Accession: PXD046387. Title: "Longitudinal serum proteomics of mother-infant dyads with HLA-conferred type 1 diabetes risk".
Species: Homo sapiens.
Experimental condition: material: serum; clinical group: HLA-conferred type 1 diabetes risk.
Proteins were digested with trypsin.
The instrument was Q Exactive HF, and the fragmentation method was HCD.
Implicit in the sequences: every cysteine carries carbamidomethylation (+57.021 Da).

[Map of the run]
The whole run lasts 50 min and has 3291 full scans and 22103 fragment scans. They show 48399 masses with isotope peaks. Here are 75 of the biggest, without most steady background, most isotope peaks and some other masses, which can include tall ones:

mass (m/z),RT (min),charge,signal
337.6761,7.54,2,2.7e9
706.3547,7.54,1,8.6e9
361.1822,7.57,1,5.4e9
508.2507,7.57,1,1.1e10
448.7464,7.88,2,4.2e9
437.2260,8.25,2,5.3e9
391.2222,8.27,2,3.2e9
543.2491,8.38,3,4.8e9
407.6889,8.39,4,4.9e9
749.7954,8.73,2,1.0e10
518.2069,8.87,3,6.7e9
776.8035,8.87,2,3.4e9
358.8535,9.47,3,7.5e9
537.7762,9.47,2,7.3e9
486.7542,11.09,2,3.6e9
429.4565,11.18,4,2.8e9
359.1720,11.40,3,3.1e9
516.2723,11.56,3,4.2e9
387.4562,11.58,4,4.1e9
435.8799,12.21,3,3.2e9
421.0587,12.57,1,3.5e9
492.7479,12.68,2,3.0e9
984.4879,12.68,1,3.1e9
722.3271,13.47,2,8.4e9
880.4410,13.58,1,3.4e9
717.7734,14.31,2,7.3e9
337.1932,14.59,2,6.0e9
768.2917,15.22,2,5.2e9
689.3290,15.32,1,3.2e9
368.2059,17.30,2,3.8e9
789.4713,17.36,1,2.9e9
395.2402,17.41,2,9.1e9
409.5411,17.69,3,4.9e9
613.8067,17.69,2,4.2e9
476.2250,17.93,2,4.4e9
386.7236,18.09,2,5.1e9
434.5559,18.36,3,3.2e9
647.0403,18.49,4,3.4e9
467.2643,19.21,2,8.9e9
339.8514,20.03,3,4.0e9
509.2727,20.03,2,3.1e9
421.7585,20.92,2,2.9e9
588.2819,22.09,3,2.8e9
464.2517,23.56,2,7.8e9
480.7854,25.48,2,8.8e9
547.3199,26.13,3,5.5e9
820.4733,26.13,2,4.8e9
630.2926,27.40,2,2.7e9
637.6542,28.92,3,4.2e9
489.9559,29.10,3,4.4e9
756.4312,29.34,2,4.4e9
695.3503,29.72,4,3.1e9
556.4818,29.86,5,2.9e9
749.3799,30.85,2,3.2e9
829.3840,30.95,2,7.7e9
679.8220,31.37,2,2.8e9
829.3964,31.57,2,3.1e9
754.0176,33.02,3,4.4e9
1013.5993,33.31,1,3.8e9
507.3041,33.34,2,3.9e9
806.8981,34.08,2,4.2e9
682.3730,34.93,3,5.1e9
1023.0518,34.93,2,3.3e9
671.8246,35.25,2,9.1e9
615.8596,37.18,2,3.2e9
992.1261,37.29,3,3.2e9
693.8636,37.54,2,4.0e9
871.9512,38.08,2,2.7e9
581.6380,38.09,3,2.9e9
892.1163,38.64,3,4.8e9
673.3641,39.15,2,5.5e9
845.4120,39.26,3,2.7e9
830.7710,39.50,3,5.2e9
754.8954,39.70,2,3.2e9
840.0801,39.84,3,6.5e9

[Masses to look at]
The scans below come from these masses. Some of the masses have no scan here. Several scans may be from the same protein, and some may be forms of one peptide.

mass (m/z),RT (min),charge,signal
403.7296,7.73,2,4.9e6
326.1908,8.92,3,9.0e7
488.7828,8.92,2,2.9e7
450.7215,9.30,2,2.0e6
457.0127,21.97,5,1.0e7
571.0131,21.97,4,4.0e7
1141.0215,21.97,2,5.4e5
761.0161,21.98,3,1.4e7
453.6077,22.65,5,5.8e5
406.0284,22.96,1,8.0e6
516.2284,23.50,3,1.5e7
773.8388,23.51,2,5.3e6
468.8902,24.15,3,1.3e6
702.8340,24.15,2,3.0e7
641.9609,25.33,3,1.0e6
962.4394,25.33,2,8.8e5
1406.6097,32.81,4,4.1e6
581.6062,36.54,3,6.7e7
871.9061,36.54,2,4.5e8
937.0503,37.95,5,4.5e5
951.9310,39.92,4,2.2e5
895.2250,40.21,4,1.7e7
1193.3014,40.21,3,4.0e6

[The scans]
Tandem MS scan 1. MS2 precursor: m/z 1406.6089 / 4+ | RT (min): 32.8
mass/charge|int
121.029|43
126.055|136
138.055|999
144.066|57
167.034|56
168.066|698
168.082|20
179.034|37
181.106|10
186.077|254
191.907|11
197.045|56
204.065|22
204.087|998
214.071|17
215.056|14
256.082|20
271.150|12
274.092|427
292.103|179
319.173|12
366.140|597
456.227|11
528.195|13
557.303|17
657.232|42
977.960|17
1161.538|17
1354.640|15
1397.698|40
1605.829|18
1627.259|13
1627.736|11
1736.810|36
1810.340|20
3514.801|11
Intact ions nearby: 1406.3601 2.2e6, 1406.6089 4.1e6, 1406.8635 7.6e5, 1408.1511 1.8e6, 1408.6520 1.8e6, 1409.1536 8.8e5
Call: no confident match

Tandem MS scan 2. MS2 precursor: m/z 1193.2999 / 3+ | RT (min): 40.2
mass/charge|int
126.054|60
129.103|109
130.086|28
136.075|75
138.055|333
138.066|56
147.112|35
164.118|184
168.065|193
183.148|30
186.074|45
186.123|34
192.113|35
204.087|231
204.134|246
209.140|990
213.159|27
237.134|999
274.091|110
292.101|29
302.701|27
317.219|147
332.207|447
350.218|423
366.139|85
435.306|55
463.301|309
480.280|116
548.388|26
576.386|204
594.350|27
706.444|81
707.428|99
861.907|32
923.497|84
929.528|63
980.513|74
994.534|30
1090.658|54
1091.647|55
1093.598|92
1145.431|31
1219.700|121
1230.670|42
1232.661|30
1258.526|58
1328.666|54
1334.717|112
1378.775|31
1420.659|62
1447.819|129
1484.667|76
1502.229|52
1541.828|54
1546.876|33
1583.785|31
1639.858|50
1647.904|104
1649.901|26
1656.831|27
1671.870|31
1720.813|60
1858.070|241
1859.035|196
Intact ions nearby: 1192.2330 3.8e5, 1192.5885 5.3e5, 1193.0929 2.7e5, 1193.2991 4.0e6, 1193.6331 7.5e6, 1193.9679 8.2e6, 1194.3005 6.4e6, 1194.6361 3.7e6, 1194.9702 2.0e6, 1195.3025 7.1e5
Call: HVIILMTDGLHNM(ox)GGDPITVIDEIRDLLYIGK, almost certain
From: Complement factor B (CFB, P00751)
Identified fragments: y1+ at 147.112 | y2+ at 204.134 | y3+ at 317.219 | y4+ at 480.280 | y6+ at 706.444 | y9+ at 1090.658 | y10+ at 1219.700 | y11+ at 1334.717 | y12+ at 1447.819 | y13+ at 1546.876 | y14+ at 1647.904 | y16+ at 1858.070 | y16++ at 929.528 | b2+ at 237.134 | b3+ at 350.218 | b4+ at 463.301 | b5+ at 576.386 | b6+ at 707.428 | b8+ at 923.497 | b9+ at 980.513 | b10+ at 1093.598 | b11+ at 1230.670 | b16+ at 1720.813 | y1-H2O+ at 129.103 | y1-NH3+ at 130.086 | y2-H2O+ at 186.123 | b3-H2O+ at 332.207 | a2+ at 209.140 | a4+ at 435.306 | a5+ at 548.388 | int VI at 213.159 | immonium Y at 136.075

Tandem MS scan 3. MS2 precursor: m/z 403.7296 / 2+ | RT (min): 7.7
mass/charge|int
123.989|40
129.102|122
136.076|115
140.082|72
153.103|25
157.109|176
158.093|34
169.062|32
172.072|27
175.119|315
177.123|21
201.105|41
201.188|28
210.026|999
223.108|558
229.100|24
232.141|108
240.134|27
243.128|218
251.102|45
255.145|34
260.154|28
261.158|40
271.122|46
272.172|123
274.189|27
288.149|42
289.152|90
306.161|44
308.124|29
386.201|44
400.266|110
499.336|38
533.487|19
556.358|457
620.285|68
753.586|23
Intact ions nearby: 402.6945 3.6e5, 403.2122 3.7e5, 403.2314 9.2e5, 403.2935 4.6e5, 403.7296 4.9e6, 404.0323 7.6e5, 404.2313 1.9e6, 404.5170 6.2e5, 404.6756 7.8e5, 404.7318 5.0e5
Call: SYGVKPR, almost certain
From: Complement factor B (CFB, P00751)
Identified fragments: y1+ at 175.119 | y2+ at 272.172 | y3+ at 400.266 | y4+ at 499.336 | y5+ at 556.358 | b2+ at 251.102 | b3+ at 308.124 | y1-H2O+ at 157.109 | y1-NH3+ at 158.093 | y2-NH3+ at 255.145 | a2+ at 223.108 | immonium Y at 136.076

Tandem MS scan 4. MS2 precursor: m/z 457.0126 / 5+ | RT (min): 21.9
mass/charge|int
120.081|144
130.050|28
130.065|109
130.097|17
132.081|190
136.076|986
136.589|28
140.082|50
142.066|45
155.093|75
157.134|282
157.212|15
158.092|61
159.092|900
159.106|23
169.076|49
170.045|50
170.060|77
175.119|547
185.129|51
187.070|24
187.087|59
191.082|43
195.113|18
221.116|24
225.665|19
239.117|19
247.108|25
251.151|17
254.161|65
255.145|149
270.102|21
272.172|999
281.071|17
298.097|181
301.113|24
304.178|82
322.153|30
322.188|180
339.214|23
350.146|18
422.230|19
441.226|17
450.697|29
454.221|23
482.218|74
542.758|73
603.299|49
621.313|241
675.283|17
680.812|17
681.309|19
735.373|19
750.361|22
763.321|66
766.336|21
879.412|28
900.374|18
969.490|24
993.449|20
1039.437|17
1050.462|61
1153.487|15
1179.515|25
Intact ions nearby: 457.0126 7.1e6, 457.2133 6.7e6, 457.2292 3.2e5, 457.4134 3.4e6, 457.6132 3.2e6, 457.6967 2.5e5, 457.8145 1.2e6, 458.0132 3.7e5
Call: AIHCPRPHDFENGEYWPR, almost certain
From: Complement factor B (CFB, P00751)
Identified fragments: y1+ at 175.119 | y2+ at 272.172 | y2++ at 136.589 | y4+ at 621.313 | y5+ at 750.361 | y8+ at 1050.462 | b2+ at 185.129 | b3+ at 322.188 | b4+ at 482.218 | b6+ at 735.373 | b8+ at 969.490 | b9++ at 542.758 | b11++ at 680.812 | b13++ at 766.336 | y1-NH3+ at 158.092 | y2-H2O+ at 254.161 | y2-NH3+ at 255.145 | y3-NH3+ at 441.226 | y3-NH3++ at 221.116 | y9-H2O+ at 1179.515 | b3-H2O+ at 304.178 | a2+ at 157.134 | a4+ at 454.221 | int GE at 187.070 | int IH at 251.151 | int HC-CO at 270.102 | int HC at 298.097 | int ENG at 301.113 | int PHD at 350.146 | int PRPHD at 603.299 | immonium F at 120.081 | immonium Y at 136.076 | immonium W at 159.092 | b11++ 13C at 681.309

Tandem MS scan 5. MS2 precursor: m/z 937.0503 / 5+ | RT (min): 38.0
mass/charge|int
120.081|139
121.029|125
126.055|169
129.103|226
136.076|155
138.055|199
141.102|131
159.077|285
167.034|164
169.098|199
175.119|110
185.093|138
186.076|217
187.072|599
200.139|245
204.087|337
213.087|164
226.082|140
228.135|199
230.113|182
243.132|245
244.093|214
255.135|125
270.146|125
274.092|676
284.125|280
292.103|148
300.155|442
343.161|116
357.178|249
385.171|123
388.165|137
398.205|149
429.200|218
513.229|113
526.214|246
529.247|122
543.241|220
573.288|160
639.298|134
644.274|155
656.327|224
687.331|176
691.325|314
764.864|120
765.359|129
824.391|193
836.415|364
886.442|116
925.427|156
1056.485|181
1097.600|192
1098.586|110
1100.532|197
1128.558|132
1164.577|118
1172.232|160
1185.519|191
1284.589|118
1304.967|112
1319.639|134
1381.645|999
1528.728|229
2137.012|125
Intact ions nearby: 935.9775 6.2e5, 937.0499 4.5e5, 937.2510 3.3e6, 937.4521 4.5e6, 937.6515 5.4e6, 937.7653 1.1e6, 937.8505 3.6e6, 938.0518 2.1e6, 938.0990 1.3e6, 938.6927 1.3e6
Call: DALENIDPATQMMILNCIYFKGSWVNKFPVEMTHNHNFR, highly likely
From: Heparin cofactor 2 (SERPIND1, P05546)
Identified fragments: y1+ at 175.119 | y4+ at 573.288 | y5+ at 687.331 | y6+ at 824.391 | y7+ at 925.427 | y8+ at 1056.485 | y9+ at 1185.519 | y10+ at 1284.589 | y11+ at 1381.645 | y11++ at 691.325 | y12+ at 1528.728 | y12++ at 764.864 | y18++ at 1100.532 | y19++ at 1164.577 | y21++ at 1319.639 | b2+ at 187.072 | b3+ at 300.155 | b4+ at 429.200 | b5+ at 543.241 | b6+ at 656.327 | b5-NH3+ at 526.214 | b6-NH3+ at 639.298 | a2+ at 159.077 | int PA-CO at 141.102 | int PA at 169.098 | int DP-CO at 185.093 | int NI-CO at 200.139 | int DP at 213.087 | int EN-H2O at 226.082 | int NI at 228.135 | int TQ at 230.113 | int LE at 243.132 | int EN at 244.093 | int PAT at 270.146 | int DPA at 284.125 | int NID at 343.161 | int LEN at 357.178 | int DPAT at 385.171 | int LNC at 388.165 | int PATQ at 398.205 | int PATQM at 529.247 | immonium F at 120.081 | immonium Y at 136.076 | y12++ 13C at 765.359

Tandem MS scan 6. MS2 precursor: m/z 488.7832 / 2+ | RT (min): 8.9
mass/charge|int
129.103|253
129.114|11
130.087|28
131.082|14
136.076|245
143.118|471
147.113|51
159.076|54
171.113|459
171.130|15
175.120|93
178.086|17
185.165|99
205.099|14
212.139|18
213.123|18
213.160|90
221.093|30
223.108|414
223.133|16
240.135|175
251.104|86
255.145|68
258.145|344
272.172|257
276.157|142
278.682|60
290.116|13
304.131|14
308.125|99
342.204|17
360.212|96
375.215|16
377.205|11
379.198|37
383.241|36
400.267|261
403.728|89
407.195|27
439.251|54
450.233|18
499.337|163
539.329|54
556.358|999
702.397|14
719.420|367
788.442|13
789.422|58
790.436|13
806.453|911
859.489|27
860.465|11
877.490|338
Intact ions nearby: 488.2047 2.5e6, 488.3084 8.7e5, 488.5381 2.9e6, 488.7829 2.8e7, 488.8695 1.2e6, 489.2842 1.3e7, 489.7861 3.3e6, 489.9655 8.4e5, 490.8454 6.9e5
Against scan 3, the neutral mass is about 170.11 Da heavier. Shared peaks include scan 3's y1+, y2+, y3+, y4+ and y5+.
Call: VASYGVKPR, almost certain
From: Complement factor B (CFB, P00751)
Identified fragments: y1+ at 175.120 | y2+ at 272.172 | y3+ at 400.267 | y4+ at 499.337 | y5+ at 556.358 | y5++ at 278.682 | y6+ at 719.420 | y6++ at 360.212 | y7+ at 806.453 | y7++ at 403.728 | y8+ at 877.490 | y8++ at 439.251 | b2+ at 171.113 | b3+ at 258.145 | y2-NH3+ at 255.145 | y3-NH3+ at 383.241 | y5-NH3+ at 539.329 | y6-NH3+ at 702.397 | y7-H2O+ at 788.442 | y7-NH3+ at 789.422 | y8-NH3+ at 860.465 | b3-H2O+ at 240.135 | a2+ at 143.118 | int AS-CO at 131.082 | int AS at 159.076 | int YG at 221.093 | int SY-CO at 223.108 | int SY at 251.104 | int SYG-H2O at 290.116 | int SYG at 308.125 | int SYGV at 407.195 | immonium R at 129.114 | immonium Y at 136.076

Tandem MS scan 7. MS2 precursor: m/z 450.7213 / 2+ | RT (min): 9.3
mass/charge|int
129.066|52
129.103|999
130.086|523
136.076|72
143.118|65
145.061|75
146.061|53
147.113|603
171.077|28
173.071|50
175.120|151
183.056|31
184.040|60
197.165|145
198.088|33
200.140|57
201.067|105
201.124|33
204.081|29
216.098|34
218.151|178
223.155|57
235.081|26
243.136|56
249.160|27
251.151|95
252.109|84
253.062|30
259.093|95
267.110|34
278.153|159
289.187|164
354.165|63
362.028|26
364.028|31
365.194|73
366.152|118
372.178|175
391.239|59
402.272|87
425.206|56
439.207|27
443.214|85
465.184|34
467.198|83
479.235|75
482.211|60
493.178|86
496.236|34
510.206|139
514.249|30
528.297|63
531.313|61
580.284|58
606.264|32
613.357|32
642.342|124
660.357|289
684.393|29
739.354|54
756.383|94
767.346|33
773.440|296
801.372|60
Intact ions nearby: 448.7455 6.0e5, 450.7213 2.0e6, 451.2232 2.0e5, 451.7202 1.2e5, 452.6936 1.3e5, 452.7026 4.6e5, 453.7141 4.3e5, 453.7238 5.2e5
Call: (carb)-TNNHIMK, highly likely
From: Heparin cofactor 2 (SERPIND1, P05546)
Identified fragments: y1+ at 147.113 | y2+ at 278.153 | y3+ at 391.239 | y4+ at 528.297 | y5+ at 642.342 | y6+ at 756.383 | b1+ at 145.061 | b4+ at 510.206 | y1-H2O+ at 129.103 | y1-NH3+ at 130.086 | y6-NH3+ at 739.354 | b4-NH3+ at 493.178 | b5-NH3+ at 606.264 | a4+ at 482.211 | int NHI at 365.194 | int NNH at 366.152 | int NNHI at 479.235 | int NHIM at 496.236

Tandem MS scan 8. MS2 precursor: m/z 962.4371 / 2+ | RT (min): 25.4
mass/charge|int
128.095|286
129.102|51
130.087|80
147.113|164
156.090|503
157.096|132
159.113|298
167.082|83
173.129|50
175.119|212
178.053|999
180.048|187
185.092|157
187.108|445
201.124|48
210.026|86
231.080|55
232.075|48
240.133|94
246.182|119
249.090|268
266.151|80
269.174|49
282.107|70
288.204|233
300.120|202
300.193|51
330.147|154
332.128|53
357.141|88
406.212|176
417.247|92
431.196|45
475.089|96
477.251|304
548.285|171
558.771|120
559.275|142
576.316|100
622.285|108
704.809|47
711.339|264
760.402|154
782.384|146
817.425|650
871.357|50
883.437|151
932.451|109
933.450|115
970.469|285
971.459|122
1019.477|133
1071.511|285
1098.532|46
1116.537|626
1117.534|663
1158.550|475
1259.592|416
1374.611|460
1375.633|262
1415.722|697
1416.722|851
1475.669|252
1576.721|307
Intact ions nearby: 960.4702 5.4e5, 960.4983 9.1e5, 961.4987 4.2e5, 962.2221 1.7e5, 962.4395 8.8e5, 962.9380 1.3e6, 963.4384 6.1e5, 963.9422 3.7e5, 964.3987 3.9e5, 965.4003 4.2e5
Call: VTM(ox)TTDTSTSTAYMELR, almost certain
From: Immunoglobulin heavy variable 1-18 (IGHV1-18, A0A0C4DH31)
Identified fragments: y1+ at 175.119 | y2+ at 288.204 | y3+ at 417.247 | y4+ at 548.285 | y5+ at 711.339 | y6+ at 782.384 | y7+ at 883.437 | y8+ at 970.469 | y9+ at 1071.511 | y10+ at 1158.550 | y11+ at 1259.592 | y12+ at 1374.611 | y13+ at 1475.669 | y14+ at 1576.721 | b2+ at 201.124 | b3-H2O+ at 330.147 | b4-H2O+ at 431.196 | a2+ at 173.129

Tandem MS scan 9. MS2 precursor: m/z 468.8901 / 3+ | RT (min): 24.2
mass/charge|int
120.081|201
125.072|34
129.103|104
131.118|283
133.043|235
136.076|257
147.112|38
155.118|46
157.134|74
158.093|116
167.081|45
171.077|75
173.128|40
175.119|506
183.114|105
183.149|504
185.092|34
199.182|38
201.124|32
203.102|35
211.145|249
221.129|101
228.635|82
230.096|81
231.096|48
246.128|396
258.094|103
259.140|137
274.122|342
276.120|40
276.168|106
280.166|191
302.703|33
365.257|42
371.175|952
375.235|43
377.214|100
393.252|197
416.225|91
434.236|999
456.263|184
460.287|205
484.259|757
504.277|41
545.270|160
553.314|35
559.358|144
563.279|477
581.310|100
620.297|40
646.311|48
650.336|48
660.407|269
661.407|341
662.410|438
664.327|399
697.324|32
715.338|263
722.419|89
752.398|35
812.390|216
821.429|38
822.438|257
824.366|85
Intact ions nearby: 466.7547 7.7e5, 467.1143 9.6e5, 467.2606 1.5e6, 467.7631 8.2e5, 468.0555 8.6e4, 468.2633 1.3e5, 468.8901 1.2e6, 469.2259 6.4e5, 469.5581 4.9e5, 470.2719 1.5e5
Call: PICLPCTEGTTR, almost certain
From: Complement factor B (CFB, P00751)
Identified fragments: y1+ at 175.119 | y2+ at 276.168 | y3+ at 377.214 | y4+ at 434.236 | y5+ at 563.279 | y6+ at 664.327 | b2+ at 211.145 | b3+ at 371.175 | b4+ at 484.259 | b5+ at 581.310 | y1-NH3+ at 158.093 | y2-NH3+ at 259.140 | y4-H2O+ at 416.225 | y5-H2O+ at 545.270 | y6-H2O+ at 646.311 | a2+ at 183.149 | a4+ at 456.263 | a5+ at 553.314 | int TT-H2O at 185.092 | int TT at 203.102 | int TE at 231.096 | int IC-CO at 246.128 | int IC at 274.122 | immonium C(cam) at 133.043

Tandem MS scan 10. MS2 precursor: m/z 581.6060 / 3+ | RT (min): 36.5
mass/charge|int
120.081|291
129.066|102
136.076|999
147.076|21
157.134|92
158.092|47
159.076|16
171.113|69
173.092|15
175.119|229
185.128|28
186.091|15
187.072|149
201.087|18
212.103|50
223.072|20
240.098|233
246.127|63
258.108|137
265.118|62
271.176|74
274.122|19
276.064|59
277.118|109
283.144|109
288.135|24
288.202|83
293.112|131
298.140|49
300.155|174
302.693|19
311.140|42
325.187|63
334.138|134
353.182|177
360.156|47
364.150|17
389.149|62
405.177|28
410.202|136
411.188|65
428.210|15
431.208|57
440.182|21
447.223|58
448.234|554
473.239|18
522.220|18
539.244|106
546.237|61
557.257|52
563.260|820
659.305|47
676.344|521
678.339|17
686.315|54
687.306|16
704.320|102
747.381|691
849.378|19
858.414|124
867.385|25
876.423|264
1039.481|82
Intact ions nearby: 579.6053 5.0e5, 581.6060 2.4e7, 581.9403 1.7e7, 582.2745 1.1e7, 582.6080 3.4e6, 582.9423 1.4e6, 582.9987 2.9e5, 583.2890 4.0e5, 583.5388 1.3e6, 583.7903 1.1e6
Call: EQLGEFYEALDCLR, almost certain
From: Alpha-1-acid glycoprotein 1 (ORM1, P02763)
Identified fragments: y1+ at 175.119 | y2+ at 288.202 | y3+ at 448.234 | y4+ at 563.260 | y5+ at 676.344 | y6+ at 747.381 | y7+ at 876.423 | y8+ at 1039.481 | b2+ at 258.108 | b4+ at 428.210 | b5+ at 557.257 | b6+ at 704.320 | b7+ at 867.385 | y1-NH3+ at 158.092 | y2-NH3+ at 271.176 | y3-NH3+ at 431.208 | y4-NH3+ at 546.237 | y7-H2O+ at 858.414 | b2-H2O+ at 240.098 | b3-H2O+ at 353.182 | b4-H2O+ at 410.202 | b4-NH3+ at 411.188 | b5-H2O+ at 539.244 | b6-H2O+ at 686.315 | b6-NH3+ at 687.306 | b7-H2O+ at 849.378 | int AL-CO at 157.134 | int GE-CO at 159.076 | int LG at 171.113 | int EA-CO at 173.092 | int AL at 185.128 | int GE at 187.072 | int EA at 201.087 | int CL-CO at 246.127 | int YE-CO at 265.118 | int CL at 274.122 | int DC at 276.064 | int EF at 277.118 | int FY-CO at 283.144 | int YE at 293.112 | int LGE at 300.155 | int FY at 311.140 | int GEF at 334.138 | int YEA at 364.150 | int LDC at 389.149 | int EFY at 440.182 | int LGEF at 447.223 | immonium F at 120.081 | immonium Y at 136.076

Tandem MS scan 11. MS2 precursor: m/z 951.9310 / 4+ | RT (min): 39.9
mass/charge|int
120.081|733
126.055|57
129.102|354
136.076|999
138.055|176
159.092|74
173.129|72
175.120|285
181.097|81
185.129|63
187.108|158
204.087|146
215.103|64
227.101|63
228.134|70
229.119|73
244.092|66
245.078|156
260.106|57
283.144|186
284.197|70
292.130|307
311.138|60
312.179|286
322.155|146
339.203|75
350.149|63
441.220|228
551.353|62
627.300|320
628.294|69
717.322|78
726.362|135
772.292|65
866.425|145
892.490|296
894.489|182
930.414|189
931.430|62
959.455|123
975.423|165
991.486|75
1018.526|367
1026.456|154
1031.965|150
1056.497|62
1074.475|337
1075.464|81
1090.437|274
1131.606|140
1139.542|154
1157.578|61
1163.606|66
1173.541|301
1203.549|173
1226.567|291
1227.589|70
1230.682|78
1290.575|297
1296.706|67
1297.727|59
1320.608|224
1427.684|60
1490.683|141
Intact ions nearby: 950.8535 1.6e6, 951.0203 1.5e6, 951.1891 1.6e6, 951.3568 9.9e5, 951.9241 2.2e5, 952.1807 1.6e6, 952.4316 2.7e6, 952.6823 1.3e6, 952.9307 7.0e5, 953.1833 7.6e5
Call: VKDMENLEDVFYQMIDESQSLSLCGM(ox)VWEHR, almost certain
From: Complement factor B (CFB, P00751)
Identified fragments: y1+ at 175.120 | y2+ at 312.179 | y3+ at 441.220 | y4+ at 627.300 | y5+ at 726.362 | y7+ at 930.414 | y8+ at 1090.437 | y9+ at 1203.549 | y10+ at 1290.575 | y12+ at 1490.683 | y16++ at 975.423 | y17++ at 1031.965 | b6+ at 717.322 | b8+ at 959.455 | b9+ at 1074.475 | b10+ at 1173.541 | b11+ at 1320.608 | y7-CH4SO+ at 866.425 | y8-CH4SO+ at 1026.456 | y9-CH4SO+ at 1139.542 | y10-CH4SO+ at 1226.567 | int DV-CO at 187.108 | int DV at 215.103 | int NL at 228.134 | int ID at 229.119 | int EN at 244.092 | int ED at 245.078 | int QM at 260.106 | int FY-CO at 283.144 | int YQ at 292.130 | int FY at 311.138 | immonium F at 120.081 | immonium Y at 136.076 | immonium W at 159.092

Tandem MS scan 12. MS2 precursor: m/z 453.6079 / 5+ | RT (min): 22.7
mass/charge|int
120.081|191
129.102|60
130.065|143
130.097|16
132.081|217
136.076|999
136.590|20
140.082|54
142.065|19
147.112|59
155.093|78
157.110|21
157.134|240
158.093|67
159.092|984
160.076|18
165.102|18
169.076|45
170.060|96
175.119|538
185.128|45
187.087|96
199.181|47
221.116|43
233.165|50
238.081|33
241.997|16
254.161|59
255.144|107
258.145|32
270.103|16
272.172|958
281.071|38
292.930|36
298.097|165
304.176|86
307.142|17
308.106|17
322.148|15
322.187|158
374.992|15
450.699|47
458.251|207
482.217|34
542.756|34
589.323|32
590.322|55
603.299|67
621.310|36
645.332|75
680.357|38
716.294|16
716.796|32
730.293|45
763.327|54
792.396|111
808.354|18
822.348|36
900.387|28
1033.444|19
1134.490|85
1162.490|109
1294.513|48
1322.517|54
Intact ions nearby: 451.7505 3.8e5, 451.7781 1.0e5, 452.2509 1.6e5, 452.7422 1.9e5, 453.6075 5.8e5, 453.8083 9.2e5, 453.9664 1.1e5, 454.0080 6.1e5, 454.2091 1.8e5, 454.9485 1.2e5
Against scan 4, this peptide measures about 17.02 Da lighter. Recurring here: that scan's b2+, b3+, b4+, b9++, y1+, y2+, y2++ and y4+. Shifted by that mass: scan 4's y8+ to 1033.444.
Call: AIHCPRPHDFEN(-nh3)GEYWPR, more likely than not
From: Complement factor B (CFB, P00751), if the peptide is right
Identified fragments: y1+ at 175.119 | y2+ at 272.172 | y2++ at 136.590 | y3+ at 458.251 | y4+ at 621.310 | y8+ at 1033.444 | y11++ at 716.796 | b2+ at 185.128 | b3+ at 322.187 | b4+ at 482.217 | b9++ at 542.756 | b14++ at 822.348 | y1-H2O+ at 157.110 | y1-NH3+ at 158.093 | y2-H2O+ at 254.161 | y2-NH3+ at 255.144 | y3-NH3++ at 221.116 | y4-H2O+ at 603.299 | y9-H2O+ at 1162.490 | b3-H2O+ at 304.176 | a2+ at 157.134 | int HC-CO at 270.103 | int HC at 298.097 | immonium F at 120.081 | immonium Y at 136.076 | immonium W at 159.092

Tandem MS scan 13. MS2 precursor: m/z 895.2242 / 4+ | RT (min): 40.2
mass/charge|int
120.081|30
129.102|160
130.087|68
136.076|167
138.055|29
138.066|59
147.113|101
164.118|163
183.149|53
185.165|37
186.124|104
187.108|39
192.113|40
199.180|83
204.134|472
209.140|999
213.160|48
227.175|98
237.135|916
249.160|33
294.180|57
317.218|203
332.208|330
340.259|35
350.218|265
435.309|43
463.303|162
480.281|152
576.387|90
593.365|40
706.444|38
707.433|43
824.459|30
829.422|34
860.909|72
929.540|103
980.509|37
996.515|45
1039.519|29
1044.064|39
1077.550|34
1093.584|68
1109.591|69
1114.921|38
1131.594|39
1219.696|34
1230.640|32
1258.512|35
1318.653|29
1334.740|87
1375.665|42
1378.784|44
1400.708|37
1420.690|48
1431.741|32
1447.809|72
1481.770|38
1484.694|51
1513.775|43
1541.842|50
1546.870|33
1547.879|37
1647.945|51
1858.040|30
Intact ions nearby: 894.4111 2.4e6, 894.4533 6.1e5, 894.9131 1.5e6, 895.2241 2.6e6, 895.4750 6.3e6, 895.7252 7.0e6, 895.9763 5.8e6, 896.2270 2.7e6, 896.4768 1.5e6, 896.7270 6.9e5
The same neutral mass as scan 2, in a different charge state and at about the same time. A modification may sit on another residue here, which would move the fragments between the two sites. The peaks in common include that scan's y4+, y6+, y10+, y11+, y12+, y13+, y16+ and y16++.
Call: HVIILM(ox)TDGLHNMGGDPITVIDEIRDLLYIGK, more likely than not; else HVIILMTDGLHNM(ox)GGDPITVIDEIRDLLYIGK, less likely
From: Complement factor B (CFB, P00751)
Identified fragments for the first candidate: y1+ at 147.113 | y2+ at 204.134 | y3+ at 317.218 | y4+ at 480.281 | y5+ at 593.365 | y6+ at 706.444 | y10+ at 1219.696 | y11+ at 1334.740 | y12+ at 1447.809 | y13+ at 1546.870 | y14+ at 1647.945 | y16+ at 1858.040 | y16++ at 929.540 | y19++ at 1044.064 | b2+ at 237.135 | b3+ at 350.218 | b4+ at 463.303 | b5+ at 576.387 | b7+ at 824.459 | b9+ at 996.515 | b10+ at 1109.591 | b16++ at 860.909 | y1-H2O+ at 129.102 | y1-NH3+ at 130.087 | y2-H2O+ at 186.124 | y2-NH3+ at 187.108 | b3-H2O+ at 332.208 | a2+ at 209.140 | a4+ at 435.309 | int VI-CO at 185.165 | int II-CO at 199.180 | int VI at 213.160 | int II at 227.175 | int IIL at 340.259 | immonium Y at 136.076 | y13+ 13C at 1547.879

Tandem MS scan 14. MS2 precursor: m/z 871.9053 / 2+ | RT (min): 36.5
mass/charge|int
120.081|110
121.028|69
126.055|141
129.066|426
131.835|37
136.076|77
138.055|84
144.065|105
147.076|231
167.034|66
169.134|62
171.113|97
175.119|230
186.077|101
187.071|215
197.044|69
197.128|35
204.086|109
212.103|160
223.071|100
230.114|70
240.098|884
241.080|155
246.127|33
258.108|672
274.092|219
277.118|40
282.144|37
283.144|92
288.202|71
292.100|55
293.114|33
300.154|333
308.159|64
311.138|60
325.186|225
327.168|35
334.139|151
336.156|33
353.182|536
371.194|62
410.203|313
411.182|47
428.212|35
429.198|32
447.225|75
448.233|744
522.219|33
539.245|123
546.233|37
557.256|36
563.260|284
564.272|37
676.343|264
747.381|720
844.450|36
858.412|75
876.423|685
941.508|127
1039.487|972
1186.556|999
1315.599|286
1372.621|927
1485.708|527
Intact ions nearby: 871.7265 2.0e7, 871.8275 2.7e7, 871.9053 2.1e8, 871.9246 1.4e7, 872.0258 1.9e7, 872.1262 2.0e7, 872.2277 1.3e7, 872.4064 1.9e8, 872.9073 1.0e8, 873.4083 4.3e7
Same neutral mass as scan 10, in a different charge state and at about the same time. Recurring here: that scan's y1+, y2+, y3+, y4+, y5+, y6+, y7+ and y8+.
Call: EQLGEFYEALDCLR, almost certain
From: Alpha-1-acid glycoprotein 1 (ORM1, P02763)
Identified fragments: y1+ at 175.119 | y2+ at 288.202 | y3+ at 448.233 | y4+ at 563.260 | y5+ at 676.343 | y6+ at 747.381 | y7+ at 876.423 | y8+ at 1039.487 | y9+ at 1186.556 | y10+ at 1315.599 | y11+ at 1372.621 | y12+ at 1485.708 | b2+ at 258.108 | b3+ at 371.194 | b4+ at 428.212 | b5+ at 557.256 | y4-NH3+ at 546.233 | y7-H2O+ at 858.412 | b2-H2O+ at 240.098 | b2-NH3+ at 241.080 | b3-H2O+ at 353.182 | b4-H2O+ at 410.203 | b5-H2O+ at 539.245 | a2+ at 230.114 | int LG at 171.113 | int GE at 187.071 | int EF at 277.118 | int LGE-H2O at 282.144 | int FY-CO at 283.144 | int YE at 293.114 | int LGE at 300.154 | int FY at 311.138 | int GEF at 334.139 | int EALD at 429.198 | int LGEF at 447.225 | immonium F at 120.081 | immonium Y at 136.076

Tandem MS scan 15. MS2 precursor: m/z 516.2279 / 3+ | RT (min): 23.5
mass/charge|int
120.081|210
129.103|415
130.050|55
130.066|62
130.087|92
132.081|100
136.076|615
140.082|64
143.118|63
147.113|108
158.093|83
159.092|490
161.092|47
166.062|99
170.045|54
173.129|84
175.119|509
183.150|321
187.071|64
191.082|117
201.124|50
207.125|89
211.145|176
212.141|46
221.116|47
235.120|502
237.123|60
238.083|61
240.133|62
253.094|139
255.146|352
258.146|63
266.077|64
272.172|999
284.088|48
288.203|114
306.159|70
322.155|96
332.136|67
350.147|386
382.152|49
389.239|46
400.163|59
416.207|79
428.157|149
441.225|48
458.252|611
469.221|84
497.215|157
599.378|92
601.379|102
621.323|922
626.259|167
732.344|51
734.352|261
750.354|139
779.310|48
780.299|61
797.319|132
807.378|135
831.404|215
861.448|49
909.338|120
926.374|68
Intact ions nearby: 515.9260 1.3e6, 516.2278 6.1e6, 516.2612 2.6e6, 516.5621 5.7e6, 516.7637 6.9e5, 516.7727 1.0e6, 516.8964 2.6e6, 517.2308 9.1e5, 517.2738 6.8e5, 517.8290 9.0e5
Compared with scan 4, this peptide measures about 734.36 Da lighter. Shared peaks include scan 4's y1+, y2+, y4+ and y5+. Shifted by that mass: that scan's b8+ to 235.120 (b2+ here).
Call: PHDFENGEYWPR, almost certain
From: Complement factor B (CFB, P00751)
Identified fragments: y1+ at 175.119 | y2+ at 272.172 | y3+ at 458.252 | y4+ at 621.323 | y5+ at 750.354 | y6+ at 807.378 | b2+ at 235.120 | b3+ at 350.147 | b4+ at 497.215 | b5+ at 626.259 | b7+ at 797.319 | b8+ at 926.374 | y1-NH3+ at 158.093 | y2-NH3+ at 255.146 | y3-NH3+ at 441.225 | y3-NH3++ at 221.116 | y5-H2O+ at 732.344 | b3-H2O+ at 332.136 | b7-H2O+ at 779.310 | b7-NH3+ at 780.299 | b8-NH3+ at 909.338 | a2+ at 207.125 | a3+ at 322.155 | a4+ at 469.221 | int GE at 187.071 | int HD at 253.094 | int HDF at 400.163 | immonium F at 120.081 | immonium Y at 136.076 | immonium W at 159.092

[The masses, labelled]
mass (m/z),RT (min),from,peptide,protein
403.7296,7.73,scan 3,SYGVKPR,CFB
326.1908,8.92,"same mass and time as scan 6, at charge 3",VASYGVKPR,CFB
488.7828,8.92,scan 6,VASYGVKPR,CFB
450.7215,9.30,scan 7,(carb)-TNNHIMK,SERPIND1
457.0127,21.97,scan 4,AIHCPRPHDFENGEYWPR,CFB
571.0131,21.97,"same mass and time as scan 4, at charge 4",AIHCPRPHDFENGEYWPR,CFB
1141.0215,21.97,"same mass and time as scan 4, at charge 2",AIHCPRPHDFENGEYWPR,CFB
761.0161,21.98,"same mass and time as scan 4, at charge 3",AIHCPRPHDFENGEYWPR,CFB
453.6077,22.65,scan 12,AIHCPRPHDFEN(-nh3)GEYWPR (uncertain),"CFB, if the peptide is right"
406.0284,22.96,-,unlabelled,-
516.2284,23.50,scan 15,PHDFENGEYWPR,CFB
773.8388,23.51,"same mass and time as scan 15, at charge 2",PHDFENGEYWPR,CFB
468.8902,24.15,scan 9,PICLPCTEGTTR,CFB
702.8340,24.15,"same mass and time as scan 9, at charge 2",PICLPCTEGTTR,CFB
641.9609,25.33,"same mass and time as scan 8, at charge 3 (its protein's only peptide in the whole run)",VTM(ox)TTDTSTSTAYMELR,IGHV1-18 (rests on one peptide)
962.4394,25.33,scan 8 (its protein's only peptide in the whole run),VTM(ox)TTDTSTSTAYMELR,IGHV1-18 (rests on one peptide)
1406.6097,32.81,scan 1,unlabelled,-
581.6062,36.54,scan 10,EQLGEFYEALDCLR,ORM1
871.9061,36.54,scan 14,EQLGEFYEALDCLR,ORM1
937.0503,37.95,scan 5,DALENIDPATQMMILNCIYFKGSWVNKFPVEMTHNHNFR,SERPIND1
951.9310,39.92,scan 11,VKDMENLEDVFYQMIDESQSLSLCGM(ox)VWEHR,CFB
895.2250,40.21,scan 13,HVIILM(ox)TDGLHNMGGDPITVIDEIRDLLYIGK (site uncertain),CFB
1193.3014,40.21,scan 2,HVIILMTDGLHNM(ox)GGDPITVIDEIRDLLYIGK,CFB

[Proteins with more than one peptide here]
- Scans 2, 3, 4, 6, 9, 11, 13 and 15: 7 peptides of Complement factor B (CFB, P00751). These scans cover residues 100-117, 300-308, 382-413, 455-485 and 594-605 of its 764 residues. Scan 12 may belong here too.
- Scans 5 and 7: 2 peptides of Heparin cofactor 2 (SERPIND1, P05546). These scans cover residues 262-268 and 276-314 of its 499 residues.